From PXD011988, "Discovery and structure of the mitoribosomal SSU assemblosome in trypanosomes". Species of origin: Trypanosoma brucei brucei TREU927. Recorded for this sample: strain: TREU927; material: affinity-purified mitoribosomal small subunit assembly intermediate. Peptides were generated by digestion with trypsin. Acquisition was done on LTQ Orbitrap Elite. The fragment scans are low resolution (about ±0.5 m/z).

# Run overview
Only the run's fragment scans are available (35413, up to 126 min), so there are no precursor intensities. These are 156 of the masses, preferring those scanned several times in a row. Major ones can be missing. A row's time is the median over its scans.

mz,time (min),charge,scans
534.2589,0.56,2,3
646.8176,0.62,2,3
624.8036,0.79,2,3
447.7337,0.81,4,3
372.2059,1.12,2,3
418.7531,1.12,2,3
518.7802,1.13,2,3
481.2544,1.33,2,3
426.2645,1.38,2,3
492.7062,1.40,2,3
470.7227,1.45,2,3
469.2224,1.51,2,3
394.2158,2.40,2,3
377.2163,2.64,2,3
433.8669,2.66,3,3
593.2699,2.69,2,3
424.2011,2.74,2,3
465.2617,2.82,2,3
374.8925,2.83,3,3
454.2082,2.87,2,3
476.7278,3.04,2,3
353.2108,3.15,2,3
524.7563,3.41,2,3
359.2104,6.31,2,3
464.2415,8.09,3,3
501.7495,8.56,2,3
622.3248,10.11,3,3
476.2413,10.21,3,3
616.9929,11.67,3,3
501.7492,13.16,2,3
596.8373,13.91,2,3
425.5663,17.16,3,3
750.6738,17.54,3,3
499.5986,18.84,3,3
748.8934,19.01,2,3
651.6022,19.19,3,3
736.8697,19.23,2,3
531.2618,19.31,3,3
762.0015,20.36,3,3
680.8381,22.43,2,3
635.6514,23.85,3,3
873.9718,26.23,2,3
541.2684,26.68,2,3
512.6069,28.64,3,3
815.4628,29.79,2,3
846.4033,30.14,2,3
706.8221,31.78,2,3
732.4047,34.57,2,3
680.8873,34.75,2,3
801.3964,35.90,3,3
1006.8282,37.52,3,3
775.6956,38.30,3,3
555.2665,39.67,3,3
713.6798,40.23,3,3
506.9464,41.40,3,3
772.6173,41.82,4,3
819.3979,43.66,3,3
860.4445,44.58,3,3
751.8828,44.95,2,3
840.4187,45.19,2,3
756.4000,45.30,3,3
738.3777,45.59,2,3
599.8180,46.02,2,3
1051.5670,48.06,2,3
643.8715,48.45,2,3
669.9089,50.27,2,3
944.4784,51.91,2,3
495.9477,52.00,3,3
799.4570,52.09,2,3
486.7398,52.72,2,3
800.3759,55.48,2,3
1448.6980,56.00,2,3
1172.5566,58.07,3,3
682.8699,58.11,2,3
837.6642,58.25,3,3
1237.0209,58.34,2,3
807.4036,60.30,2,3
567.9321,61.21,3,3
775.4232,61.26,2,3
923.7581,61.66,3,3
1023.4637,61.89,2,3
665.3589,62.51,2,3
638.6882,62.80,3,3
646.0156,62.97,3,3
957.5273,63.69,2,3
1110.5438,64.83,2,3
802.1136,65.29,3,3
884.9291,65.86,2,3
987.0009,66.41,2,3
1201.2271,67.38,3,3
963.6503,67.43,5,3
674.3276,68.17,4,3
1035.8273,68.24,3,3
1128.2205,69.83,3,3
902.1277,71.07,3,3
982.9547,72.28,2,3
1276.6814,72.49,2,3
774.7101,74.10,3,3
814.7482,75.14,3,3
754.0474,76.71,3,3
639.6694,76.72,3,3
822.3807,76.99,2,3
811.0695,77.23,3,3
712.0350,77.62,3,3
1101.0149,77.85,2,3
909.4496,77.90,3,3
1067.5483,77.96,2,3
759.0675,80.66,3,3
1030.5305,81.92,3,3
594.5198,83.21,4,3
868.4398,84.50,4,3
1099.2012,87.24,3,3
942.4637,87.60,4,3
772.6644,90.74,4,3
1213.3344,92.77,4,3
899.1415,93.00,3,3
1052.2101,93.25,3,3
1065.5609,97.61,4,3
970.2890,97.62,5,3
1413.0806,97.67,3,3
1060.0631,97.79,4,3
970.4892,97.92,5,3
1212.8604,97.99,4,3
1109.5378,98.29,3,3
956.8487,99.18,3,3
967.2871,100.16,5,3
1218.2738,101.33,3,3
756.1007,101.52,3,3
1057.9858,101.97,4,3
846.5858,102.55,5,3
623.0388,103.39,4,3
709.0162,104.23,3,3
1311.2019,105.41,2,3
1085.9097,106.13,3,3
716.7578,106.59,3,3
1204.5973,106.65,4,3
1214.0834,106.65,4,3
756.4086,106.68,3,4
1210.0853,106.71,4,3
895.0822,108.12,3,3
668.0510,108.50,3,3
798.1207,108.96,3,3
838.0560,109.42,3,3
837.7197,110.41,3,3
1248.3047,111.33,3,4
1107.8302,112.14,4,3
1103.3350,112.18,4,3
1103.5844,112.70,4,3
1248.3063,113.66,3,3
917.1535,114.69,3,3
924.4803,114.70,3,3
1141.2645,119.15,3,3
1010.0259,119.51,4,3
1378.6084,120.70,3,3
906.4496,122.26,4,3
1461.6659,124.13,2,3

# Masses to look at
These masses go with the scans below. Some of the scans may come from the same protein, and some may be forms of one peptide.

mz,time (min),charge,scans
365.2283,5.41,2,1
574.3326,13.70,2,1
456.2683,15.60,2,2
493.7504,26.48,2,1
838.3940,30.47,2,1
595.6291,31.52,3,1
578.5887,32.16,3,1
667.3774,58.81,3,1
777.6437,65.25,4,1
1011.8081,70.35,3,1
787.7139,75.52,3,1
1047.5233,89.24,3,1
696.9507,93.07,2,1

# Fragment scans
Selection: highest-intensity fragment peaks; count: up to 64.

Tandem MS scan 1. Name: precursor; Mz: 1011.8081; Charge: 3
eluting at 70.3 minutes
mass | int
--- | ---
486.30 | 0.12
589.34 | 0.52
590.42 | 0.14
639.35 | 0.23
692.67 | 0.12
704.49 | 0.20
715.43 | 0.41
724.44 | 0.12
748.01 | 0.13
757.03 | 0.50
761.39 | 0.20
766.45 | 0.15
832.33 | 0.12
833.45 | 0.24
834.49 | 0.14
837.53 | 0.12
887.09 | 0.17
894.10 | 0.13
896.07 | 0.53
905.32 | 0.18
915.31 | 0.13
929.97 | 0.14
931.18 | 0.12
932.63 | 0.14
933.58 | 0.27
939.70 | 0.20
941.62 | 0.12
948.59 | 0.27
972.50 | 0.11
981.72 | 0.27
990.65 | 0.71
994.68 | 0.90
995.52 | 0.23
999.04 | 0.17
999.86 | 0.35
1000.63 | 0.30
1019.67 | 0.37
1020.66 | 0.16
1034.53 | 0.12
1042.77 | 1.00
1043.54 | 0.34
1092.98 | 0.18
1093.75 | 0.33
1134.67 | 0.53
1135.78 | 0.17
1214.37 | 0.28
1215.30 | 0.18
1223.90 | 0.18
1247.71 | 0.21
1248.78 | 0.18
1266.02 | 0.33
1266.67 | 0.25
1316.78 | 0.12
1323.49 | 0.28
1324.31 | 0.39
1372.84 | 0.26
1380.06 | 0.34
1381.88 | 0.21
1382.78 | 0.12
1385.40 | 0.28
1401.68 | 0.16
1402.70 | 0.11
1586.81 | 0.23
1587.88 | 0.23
Interpreted peaks: 589.34 -> y5, 704.49 -> y6 +D, 833.45 -> y7 +E, 1019.67 -> y8 +W, 1134.67 -> y9 +D, 1247.71 -> y10 +L, 1586.81 -> y13 +PEL, 1042.77 -> y17 2+, 1266.02 -> y21 2+, 1323.49 -> y22 2+ +D, 1380.06 -> y23 2+ +I, 724.44 -> b12 2+, 837.53 -> b14 2+ +PE, 894.10 -> b15 2+ +L, 1381.88 -> b23 2+, 486.30 -> b4-H2O, 761.39 -> b6-NH3, 832.33 -> b7-NH3, 715.43 -> b12-H2O 2+, 941.62 -> b16-H2O 2+, 999.04 -> b17-H2O 2+, 1372.84 -> b23-H2O 2+, 590.42 -> y5 isotope, 834.49 -> y7 isotope, 1020.66 -> y8 isotope, 1135.78 -> y9 isotope, 1248.78 -> y10 isotope, 1587.88 -> y13 isotope
Proposed peptides: {"QFIDNC(+57.02)ATPERDPELLDWEDFGIPR": "confident"}

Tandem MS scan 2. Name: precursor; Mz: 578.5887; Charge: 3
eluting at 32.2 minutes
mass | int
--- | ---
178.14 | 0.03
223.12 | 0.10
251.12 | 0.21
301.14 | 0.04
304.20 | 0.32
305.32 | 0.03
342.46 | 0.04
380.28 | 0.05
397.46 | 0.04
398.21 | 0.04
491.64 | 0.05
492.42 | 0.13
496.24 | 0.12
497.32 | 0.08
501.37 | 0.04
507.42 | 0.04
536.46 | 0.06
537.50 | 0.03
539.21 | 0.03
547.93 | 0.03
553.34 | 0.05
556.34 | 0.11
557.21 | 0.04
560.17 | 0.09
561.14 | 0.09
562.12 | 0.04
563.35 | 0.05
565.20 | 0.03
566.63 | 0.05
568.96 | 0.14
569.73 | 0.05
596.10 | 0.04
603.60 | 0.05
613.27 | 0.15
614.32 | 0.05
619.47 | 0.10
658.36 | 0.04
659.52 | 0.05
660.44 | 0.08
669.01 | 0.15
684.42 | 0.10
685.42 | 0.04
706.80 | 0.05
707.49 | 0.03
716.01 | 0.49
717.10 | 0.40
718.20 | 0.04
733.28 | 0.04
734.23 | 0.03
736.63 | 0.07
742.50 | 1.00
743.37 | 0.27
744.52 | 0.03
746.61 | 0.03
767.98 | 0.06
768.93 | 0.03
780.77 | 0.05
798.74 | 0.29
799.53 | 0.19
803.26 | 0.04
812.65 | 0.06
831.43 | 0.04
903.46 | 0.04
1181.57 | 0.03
Interpreted peaks: 304.20 -> y2 +ER, 556.34 -> y4 +HD, 613.27 -> y5 +G, 684.42 -> y6 +A, 831.43 -> y7 +F, 496.24 -> y8 2+ +C(+57.02), 619.47 -> y10 2+ +MD, 669.01 -> y11 2+ +V, 742.50 -> y12 2+ +F, 798.74 -> y13 2+ +L, 251.12 -> b2 +HL, 398.21 -> b3 +F, 903.46 -> b7, 658.36 -> b11 2+, 716.01 -> b12 2+ +D, 539.21 -> y4-NH3, 380.28 -> b3-H2O, 223.12 -> a2, 557.21 -> y4 isotope, 614.32 -> y5 isotope, 685.42 -> y6 isotope
Proposed peptides: {"HLFVMDC(+57.02)FAGHDER": "confident"}

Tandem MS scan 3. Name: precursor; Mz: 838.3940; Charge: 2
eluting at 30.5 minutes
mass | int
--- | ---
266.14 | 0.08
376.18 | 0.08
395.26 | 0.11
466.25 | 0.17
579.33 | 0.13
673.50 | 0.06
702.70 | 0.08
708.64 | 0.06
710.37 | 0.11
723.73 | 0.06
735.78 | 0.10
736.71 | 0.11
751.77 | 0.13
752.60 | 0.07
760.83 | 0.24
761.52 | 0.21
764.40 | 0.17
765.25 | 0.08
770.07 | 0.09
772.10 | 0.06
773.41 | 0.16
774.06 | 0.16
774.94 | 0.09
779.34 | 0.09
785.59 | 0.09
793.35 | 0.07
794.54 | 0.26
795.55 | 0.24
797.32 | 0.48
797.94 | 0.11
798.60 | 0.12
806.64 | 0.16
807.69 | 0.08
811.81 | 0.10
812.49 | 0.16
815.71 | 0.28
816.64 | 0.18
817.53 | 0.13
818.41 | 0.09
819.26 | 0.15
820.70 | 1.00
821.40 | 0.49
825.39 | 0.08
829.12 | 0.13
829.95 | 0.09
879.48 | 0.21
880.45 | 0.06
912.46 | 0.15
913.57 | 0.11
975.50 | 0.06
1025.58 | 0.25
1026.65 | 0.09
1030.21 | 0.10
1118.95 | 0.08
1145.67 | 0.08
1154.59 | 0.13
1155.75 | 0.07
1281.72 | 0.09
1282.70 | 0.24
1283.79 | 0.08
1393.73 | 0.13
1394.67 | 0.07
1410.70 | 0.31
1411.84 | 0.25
Interpreted peaks: 395.26 -> y3 +YGR, 466.25 -> y4 +A, 579.33 -> y5 +L, 710.37 -> y6 +M, 797.32 -> y7 +S, 912.46 -> y8 +D, 1025.58 -> y9 +L, 1154.59 -> y10 +E, 1282.70 -> y11 +Q, 1410.70 -> y12 +Q, 770.07 -> y13 2+ +Q, 266.14 -> b2 +HQ, 764.40 -> b6, 879.48 -> b7 +D, 1281.72 -> b11, 376.18 -> b3-H2O, 765.25 -> b6 isotope, 880.45 -> b7 isotope, 913.57 -> y8 isotope, 1026.65 -> y9 isotope, 1155.75 -> y10 isotope, 1283.79 -> y11 isotope, 1411.84 -> y12 isotope
Proposed peptides: {"HQQQELDSMLAYGR": "confident"}

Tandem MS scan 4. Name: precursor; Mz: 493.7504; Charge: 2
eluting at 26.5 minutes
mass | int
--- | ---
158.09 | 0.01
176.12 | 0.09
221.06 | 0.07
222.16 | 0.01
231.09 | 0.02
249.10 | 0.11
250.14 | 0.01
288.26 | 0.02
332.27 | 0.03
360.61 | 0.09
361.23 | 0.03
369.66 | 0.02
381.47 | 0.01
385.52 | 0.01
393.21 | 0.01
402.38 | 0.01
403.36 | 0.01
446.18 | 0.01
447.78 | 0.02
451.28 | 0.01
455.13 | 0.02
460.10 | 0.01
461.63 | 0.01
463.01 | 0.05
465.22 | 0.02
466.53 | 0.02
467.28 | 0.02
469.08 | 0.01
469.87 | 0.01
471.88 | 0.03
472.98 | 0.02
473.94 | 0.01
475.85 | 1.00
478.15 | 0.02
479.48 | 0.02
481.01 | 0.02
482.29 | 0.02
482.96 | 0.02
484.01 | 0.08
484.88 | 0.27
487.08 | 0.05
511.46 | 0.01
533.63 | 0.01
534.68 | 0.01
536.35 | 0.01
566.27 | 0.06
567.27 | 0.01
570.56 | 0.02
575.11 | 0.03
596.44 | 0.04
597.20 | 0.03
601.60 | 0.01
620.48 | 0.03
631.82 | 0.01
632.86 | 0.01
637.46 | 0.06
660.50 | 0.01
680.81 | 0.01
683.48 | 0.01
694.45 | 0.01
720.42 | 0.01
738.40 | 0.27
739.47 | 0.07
Interpreted peaks: 566.27 -> y4, 637.46 -> y5 +A, 738.40 -> y6 +T, 249.10 -> b2 +FT, 360.61 -> y6-H2O 2+, 332.27 -> b3-H2O, 221.06 -> a2, 484.88 -> parent-H2O 2+, 567.27 -> y4 isotope, 739.47 -> y6 isotope
Proposed peptides: {"FTTADYLR": "confident"}

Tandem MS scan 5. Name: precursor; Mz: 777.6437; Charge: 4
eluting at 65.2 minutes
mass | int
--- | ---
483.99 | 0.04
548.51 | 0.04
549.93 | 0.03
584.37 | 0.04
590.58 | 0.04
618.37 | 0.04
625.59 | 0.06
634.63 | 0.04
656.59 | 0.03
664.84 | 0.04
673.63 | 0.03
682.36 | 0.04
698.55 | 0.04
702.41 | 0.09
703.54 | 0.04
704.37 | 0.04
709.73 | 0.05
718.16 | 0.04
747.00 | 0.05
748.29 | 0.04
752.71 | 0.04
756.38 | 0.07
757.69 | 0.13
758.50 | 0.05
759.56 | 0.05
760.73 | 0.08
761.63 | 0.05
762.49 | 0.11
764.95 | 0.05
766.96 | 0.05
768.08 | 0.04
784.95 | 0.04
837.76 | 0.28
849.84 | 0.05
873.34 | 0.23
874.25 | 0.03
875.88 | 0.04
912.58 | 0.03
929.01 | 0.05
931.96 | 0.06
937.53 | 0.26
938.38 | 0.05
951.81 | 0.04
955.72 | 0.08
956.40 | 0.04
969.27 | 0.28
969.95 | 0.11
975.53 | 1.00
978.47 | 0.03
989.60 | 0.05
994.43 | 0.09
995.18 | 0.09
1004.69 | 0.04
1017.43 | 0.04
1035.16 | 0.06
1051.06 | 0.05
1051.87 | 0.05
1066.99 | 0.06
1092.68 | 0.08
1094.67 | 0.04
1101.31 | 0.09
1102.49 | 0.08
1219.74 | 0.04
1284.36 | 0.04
Interpreted peaks: 1004.69 -> y9, 873.34 -> y15 2+, 994.43 -> y17 2+ +DQ, 1051.06 -> y18 2+ +L, 975.53 -> y26 3+, 1101.31 -> b20 2+, 955.72 -> b26 3+, 969.27 -> y26-H2O 3+, 837.76 -> y14 2+ or y22 3+
Proposed peptides: {"AIIDAIHDGTLDQADYEVYPGWGLHIPK": "confident"}

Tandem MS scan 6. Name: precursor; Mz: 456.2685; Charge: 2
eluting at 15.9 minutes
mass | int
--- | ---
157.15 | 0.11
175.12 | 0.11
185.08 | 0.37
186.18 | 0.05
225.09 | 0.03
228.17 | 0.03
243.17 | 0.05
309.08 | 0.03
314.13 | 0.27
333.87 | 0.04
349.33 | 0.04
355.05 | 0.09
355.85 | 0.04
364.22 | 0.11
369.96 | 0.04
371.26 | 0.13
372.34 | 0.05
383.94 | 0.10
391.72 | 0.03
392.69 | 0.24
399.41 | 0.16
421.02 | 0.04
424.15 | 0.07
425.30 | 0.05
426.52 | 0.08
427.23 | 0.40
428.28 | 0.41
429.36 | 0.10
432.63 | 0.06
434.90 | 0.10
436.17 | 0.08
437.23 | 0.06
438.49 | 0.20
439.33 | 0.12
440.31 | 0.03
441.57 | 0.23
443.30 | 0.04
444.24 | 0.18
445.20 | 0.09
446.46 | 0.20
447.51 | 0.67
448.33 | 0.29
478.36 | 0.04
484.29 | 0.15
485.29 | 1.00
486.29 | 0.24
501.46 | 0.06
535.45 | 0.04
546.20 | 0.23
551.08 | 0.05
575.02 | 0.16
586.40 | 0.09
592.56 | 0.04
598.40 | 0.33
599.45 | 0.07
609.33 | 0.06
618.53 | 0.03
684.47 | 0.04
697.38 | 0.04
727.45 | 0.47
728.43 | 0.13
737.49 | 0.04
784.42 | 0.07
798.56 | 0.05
Interpreted peaks: 175.12 -> y1 +R, 371.26 -> y3 +PV, 428.28 -> y4 +G, 485.29 -> y5 +G, 243.17 -> y5 2+, 598.40 -> y6 +L, 727.45 -> y7 +E, 364.22 -> y7 2+, 798.56 -> y8 +A, 185.08 -> b2 +IA, 314.13 -> b3 +E, 427.23 -> b4 +L, 484.29 -> b5 +G, 737.49 -> b8 +GPV, 157.15 -> a2 or y1-H2O, 447.51 -> parent-H2O 2+, 429.36 -> y4 isotope, 486.29 -> y5 isotope, 599.45 -> y6 isotope, 728.43 -> y7 isotope
Proposed peptides: {"IAELGGPVR": "confident"}

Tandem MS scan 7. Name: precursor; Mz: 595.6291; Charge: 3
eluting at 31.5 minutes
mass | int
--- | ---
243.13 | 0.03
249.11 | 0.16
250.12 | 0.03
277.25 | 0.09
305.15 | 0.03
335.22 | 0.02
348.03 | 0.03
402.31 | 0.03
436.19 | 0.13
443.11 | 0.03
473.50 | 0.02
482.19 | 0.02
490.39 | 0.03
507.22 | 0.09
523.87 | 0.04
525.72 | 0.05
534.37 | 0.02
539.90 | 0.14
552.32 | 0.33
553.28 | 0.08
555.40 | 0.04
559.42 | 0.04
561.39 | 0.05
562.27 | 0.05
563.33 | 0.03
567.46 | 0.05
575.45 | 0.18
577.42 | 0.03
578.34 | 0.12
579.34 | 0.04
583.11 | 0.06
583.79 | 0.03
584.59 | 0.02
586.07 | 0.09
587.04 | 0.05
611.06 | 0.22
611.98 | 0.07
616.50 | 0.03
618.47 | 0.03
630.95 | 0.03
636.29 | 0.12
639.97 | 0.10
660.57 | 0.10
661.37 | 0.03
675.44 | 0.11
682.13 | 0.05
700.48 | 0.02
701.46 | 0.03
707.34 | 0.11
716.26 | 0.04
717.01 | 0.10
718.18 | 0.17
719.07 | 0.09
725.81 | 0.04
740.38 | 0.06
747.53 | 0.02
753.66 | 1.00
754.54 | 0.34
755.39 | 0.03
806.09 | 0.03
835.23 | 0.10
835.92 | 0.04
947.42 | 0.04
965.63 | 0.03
Interpreted peaks: 335.22 -> y2 +C(+57.02)R, 436.19 -> y3 +T, 507.22 -> y4 +A, 636.29 -> y5 +E, 707.34 -> y6 +A, 965.63 -> b9, 539.90 -> b10 2+ +L, 639.97 -> b12 2+ +AE, 675.44 -> b13 2+ +A, 806.09 -> b15 2+ +TC(+57.02), 717.01 -> b14-H2O 2+, 552.32 -> y15-H2O 3+ or y15-NH3 3+, 575.45 -> b11 2+ or b5
Proposed peptides: {"IHQPVFAGDLAEATC(+57.02)R": "confident"}

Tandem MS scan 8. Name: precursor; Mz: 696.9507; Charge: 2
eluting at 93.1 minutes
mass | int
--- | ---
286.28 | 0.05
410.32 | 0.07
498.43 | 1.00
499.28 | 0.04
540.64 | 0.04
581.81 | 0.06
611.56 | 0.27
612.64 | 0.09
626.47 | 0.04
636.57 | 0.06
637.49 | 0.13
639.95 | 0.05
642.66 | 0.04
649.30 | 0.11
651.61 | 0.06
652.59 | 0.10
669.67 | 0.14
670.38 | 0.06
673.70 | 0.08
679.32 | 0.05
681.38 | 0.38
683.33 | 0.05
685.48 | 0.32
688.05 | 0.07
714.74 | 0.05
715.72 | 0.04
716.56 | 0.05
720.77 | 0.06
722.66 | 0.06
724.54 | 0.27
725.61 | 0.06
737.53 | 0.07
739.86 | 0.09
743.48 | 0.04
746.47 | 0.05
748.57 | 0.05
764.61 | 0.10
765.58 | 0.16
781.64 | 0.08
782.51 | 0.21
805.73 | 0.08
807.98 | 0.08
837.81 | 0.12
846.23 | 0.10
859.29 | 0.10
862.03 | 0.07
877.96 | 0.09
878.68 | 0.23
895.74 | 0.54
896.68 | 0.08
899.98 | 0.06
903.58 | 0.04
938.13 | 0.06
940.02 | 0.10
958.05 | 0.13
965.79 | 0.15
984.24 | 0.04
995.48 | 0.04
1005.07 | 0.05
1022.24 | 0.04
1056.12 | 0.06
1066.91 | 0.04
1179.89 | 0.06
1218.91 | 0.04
Interpreted peaks: 498.43 -> y4, 611.56 -> y5 +L, 724.54 -> y6 +L, 837.81 -> y7 +L, 965.79 -> y8 +Q, 1066.91 -> y9 +T, 1179.89 -> y10 +L, 669.67 -> b6, 782.51 -> b7 +L, 895.74 -> b8 +L, 1218.91 -> b11 +PLL, 410.32 -> b4-H2O, 651.61 -> b6-H2O, 652.59 -> b6-NH3, 764.61 -> b7-H2O, 765.58 -> b7-NH3, 878.68 -> b8-NH3, 688.05 -> parent-H2O 2+, 499.28 -> y4 isotope, 612.64 -> y5 isotope, 725.61 -> y6 isotope, 896.68 -> b8 isotope
Proposed peptides: {"NVLTQLLLPLLR": "confident"}

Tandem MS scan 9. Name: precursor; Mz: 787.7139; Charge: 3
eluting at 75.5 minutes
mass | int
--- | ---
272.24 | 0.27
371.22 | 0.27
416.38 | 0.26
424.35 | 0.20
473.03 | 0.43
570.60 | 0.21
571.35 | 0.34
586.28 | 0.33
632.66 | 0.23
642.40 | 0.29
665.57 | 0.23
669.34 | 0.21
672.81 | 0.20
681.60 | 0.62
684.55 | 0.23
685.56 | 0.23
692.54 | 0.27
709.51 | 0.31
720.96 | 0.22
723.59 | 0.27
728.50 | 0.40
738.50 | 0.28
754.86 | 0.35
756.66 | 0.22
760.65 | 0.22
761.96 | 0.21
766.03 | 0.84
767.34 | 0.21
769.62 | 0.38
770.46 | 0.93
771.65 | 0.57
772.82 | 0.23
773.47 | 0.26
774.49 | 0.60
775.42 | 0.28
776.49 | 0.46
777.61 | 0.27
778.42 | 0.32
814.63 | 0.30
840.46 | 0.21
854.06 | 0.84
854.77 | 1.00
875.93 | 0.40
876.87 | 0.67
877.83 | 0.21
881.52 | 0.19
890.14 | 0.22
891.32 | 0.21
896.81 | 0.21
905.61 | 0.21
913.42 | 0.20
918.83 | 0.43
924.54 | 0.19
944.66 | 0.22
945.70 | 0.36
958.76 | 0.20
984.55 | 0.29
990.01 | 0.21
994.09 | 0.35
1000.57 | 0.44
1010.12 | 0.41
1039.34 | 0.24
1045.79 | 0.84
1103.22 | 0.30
Interpreted peaks: 272.24 -> y2 +PR, 571.35 -> y5 +DLA, 684.55 -> y6 +L, 473.03 -> y8 2+ +PY, 681.60 -> y12 2+, 774.49 -> y13 2+ +W, 918.83 -> y16 2+ +SAM, 1000.57 -> b8, 709.51 -> b12 2+, 1010.12 -> b17 2+, 1045.79 -> b18 2+ +A, 424.35 -> b3 or y7 2+, 944.66 -> y8 or b16-H2O 2+
Proposed peptides: {"YFITSAMWSQDSPYLDLAPR": "fairly confident"}

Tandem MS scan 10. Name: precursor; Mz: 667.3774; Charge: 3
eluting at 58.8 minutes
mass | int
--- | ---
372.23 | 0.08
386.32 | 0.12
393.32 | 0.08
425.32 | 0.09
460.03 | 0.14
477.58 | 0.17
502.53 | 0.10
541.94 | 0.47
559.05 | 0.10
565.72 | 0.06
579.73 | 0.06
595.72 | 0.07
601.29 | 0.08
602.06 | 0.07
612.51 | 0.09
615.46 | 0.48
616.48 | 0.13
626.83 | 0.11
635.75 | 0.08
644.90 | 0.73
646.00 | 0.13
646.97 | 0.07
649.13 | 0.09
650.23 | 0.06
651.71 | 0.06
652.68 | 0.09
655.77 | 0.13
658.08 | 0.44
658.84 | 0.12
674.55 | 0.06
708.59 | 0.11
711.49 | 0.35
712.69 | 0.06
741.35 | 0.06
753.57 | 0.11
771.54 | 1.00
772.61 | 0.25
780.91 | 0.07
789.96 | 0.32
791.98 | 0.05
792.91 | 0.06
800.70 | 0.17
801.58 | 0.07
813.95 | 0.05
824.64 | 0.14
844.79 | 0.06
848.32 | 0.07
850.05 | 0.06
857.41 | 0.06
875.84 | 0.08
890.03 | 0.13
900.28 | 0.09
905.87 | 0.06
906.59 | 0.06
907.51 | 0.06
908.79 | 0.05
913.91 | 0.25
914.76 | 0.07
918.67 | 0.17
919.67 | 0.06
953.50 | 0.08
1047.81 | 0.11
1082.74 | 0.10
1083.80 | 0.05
Interpreted peaks: 502.53 -> y4, 674.55 -> y6 +TA, 771.54 -> y7 +P, 386.32 -> y7 2+, 918.67 -> y8 +F, 460.03 -> y8 2+, 1047.81 -> y9 +E, 612.51 -> b6, 711.49 -> b7 +V, 824.64 -> b8 +L, 477.58 -> b9 2+ +E, 1082.74 -> b10 +E, 541.94 -> b10 2+, 615.46 -> b11 2+ +F, 800.70 -> b15 2+, 753.57 -> y7-H2O, 913.91 -> b17 2+ or y17-H2O 2+, 772.61 -> y7 isotope, 919.67 -> y8 isotope, 1083.80 -> b10 isotope
Proposed peptides: {"RAAEIAVLEEFPTATIIR": "confident"}

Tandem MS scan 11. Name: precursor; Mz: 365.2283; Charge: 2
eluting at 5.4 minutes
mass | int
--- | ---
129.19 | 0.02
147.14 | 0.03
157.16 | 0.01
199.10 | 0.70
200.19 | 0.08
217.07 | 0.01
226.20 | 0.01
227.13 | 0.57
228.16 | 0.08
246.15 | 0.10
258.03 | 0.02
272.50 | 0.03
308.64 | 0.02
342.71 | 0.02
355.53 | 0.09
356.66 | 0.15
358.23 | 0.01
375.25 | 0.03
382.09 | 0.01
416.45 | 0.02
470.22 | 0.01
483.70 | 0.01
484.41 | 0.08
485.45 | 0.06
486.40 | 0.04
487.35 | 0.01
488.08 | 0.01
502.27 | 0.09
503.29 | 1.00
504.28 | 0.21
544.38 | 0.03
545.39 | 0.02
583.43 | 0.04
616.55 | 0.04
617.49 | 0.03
Interpreted peaks: 147.14 -> y1 +K, 375.25 -> y3 +DI, 503.29 -> y5 +AG, 616.55 -> y6 +L, 227.13 -> b2 +IL, 583.43 -> b6, 129.19 -> y1-H2O, 199.10 -> a2, 504.28 -> y5 isotope
Proposed peptides: {"ILAGDIK": "leaning", "LLGAIDK": "doubtful"}

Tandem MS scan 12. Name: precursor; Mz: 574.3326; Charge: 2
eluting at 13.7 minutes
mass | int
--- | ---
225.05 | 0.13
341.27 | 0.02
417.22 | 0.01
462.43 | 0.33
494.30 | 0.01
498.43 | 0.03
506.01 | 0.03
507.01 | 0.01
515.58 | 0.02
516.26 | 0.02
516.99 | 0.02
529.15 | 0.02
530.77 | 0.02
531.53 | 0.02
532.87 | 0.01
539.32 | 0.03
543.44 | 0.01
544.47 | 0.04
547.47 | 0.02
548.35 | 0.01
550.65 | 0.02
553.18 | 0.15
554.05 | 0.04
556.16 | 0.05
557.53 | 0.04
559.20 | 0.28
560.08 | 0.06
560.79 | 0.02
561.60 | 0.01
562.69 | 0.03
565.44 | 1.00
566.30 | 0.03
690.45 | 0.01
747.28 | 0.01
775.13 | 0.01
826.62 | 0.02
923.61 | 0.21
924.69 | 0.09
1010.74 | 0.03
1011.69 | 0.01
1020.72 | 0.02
Interpreted peaks: none
Proposed peptides: unknown

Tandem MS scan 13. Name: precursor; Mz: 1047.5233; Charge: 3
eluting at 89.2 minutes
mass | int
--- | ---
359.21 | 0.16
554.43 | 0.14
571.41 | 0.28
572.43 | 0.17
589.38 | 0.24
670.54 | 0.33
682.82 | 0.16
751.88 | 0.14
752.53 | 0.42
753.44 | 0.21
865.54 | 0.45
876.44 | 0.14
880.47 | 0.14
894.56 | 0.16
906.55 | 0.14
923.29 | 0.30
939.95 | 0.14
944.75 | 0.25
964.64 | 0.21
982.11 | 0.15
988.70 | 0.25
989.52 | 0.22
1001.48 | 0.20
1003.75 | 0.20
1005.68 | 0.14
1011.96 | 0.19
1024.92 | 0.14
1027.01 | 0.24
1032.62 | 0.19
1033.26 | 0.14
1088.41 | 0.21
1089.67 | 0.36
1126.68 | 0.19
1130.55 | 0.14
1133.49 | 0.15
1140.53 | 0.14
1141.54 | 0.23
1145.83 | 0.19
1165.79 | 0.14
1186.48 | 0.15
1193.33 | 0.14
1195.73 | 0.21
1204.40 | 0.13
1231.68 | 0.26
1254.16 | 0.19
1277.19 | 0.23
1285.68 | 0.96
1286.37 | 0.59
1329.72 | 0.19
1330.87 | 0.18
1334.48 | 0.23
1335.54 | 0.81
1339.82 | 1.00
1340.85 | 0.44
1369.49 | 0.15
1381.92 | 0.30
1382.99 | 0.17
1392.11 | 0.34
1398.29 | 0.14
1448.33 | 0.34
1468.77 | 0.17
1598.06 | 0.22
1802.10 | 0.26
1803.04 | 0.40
Interpreted peaks: 589.38 -> y6, 752.53 -> y7 +Y, 865.54 -> y8 +I, 964.64 -> y9 +V, 1339.82 -> y12 +PDY, 670.54 -> y12 2+, 1468.77 -> y13 +E, 880.47 -> y16 2+ +SFG, 944.75 -> y17 2+ +Q, 1001.48 -> y18 2+ +L, 1285.68 -> y23 2+, 1335.54 -> y24 2+ +V, 1392.11 -> y25 2+ +I, 1448.33 -> y26 2+ +L, 359.21 -> b3 +NML, 1381.92 -> b12, 1802.10 -> b16, 1369.49 -> b24 2+, 554.43 -> b5-NH3, 571.41 -> b5 or y6-H2O, 1186.48 -> b21-H2O 2+ or y21 2+, 753.44 -> y7 isotope, 1340.85 -> y12 isotope, 1382.99 -> b12 isotope
Proposed peptides: {"NMLIVPTLEELQSFGEPDYVIYNAGEAK": "confident"}

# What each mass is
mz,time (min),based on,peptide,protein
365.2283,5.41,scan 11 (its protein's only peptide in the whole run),ILAGDIK (uncertain),"Tb04.5D20.720, if the peptide is right (rests on one peptide)"
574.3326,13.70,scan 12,no label,-
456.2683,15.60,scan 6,IAELGGPVR,Uncharacterized protein (Q38CX2)
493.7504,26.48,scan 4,FTTADYLR,Uncharacterized protein (Q38CX2)
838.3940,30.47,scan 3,HQQQELDSMLAYGR,Uncharacterized protein (Q38B62)
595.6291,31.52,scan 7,IHQPVFAGDLAEATC(+57.02)R,Uncharacterized protein (Q38CX2)
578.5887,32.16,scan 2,HLFVMDC(+57.02)FAGHDER,"Phosphoenolpyruvate carboxykinase (ATP), glycosomal (P13735)"
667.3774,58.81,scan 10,RAAEIAVLEEFPTATIIR,Uncharacterized protein (Q38CX2)
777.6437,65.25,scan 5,AIIDAIHDGTLDQADYEVYPGWGLHIPK,"a variant or close relative of Phosphoenolpyruvate carboxykinase (ATP), glycosomal (P13735)"
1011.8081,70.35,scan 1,QFIDNC(+57.02)ATPERDPELLDWEDFGIPR,Uncharacterized protein (Q38CX2)
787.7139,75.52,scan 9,YFITSAMWSQDSPYLDLAPR,Uncharacterized protein (Q38CX2)
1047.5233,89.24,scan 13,NMLIVPTLEELQSFGEPDYVIYNAGEAK,"Phosphoenolpyruvate carboxykinase (ATP), glycosomal (P13735)"
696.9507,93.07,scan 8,NVLTQLLLPLLR,Uncharacterized protein (Q38B62)

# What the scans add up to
- Scans 1, 4, 6, 7, 9 and 10: 6 peptides of Uncharacterized protein (Tb09.244.2620, Q38CX2). These scans cover residues 173-190, 224-239, 250-266, 319-343 and 353-372 of its 373 residues.
- Scans 2, 5 and 13: 3 peptides of Phosphoenolpyruvate carboxykinase (ATP), glycosomal (P13735) or of its close relatives.
- Scans 3 and 8: 2 peptides of Uncharacterized protein (Tb10.70.1620, Q38B62). These scans cover residues 872-885 and 1037-1048 of its 1361 residues.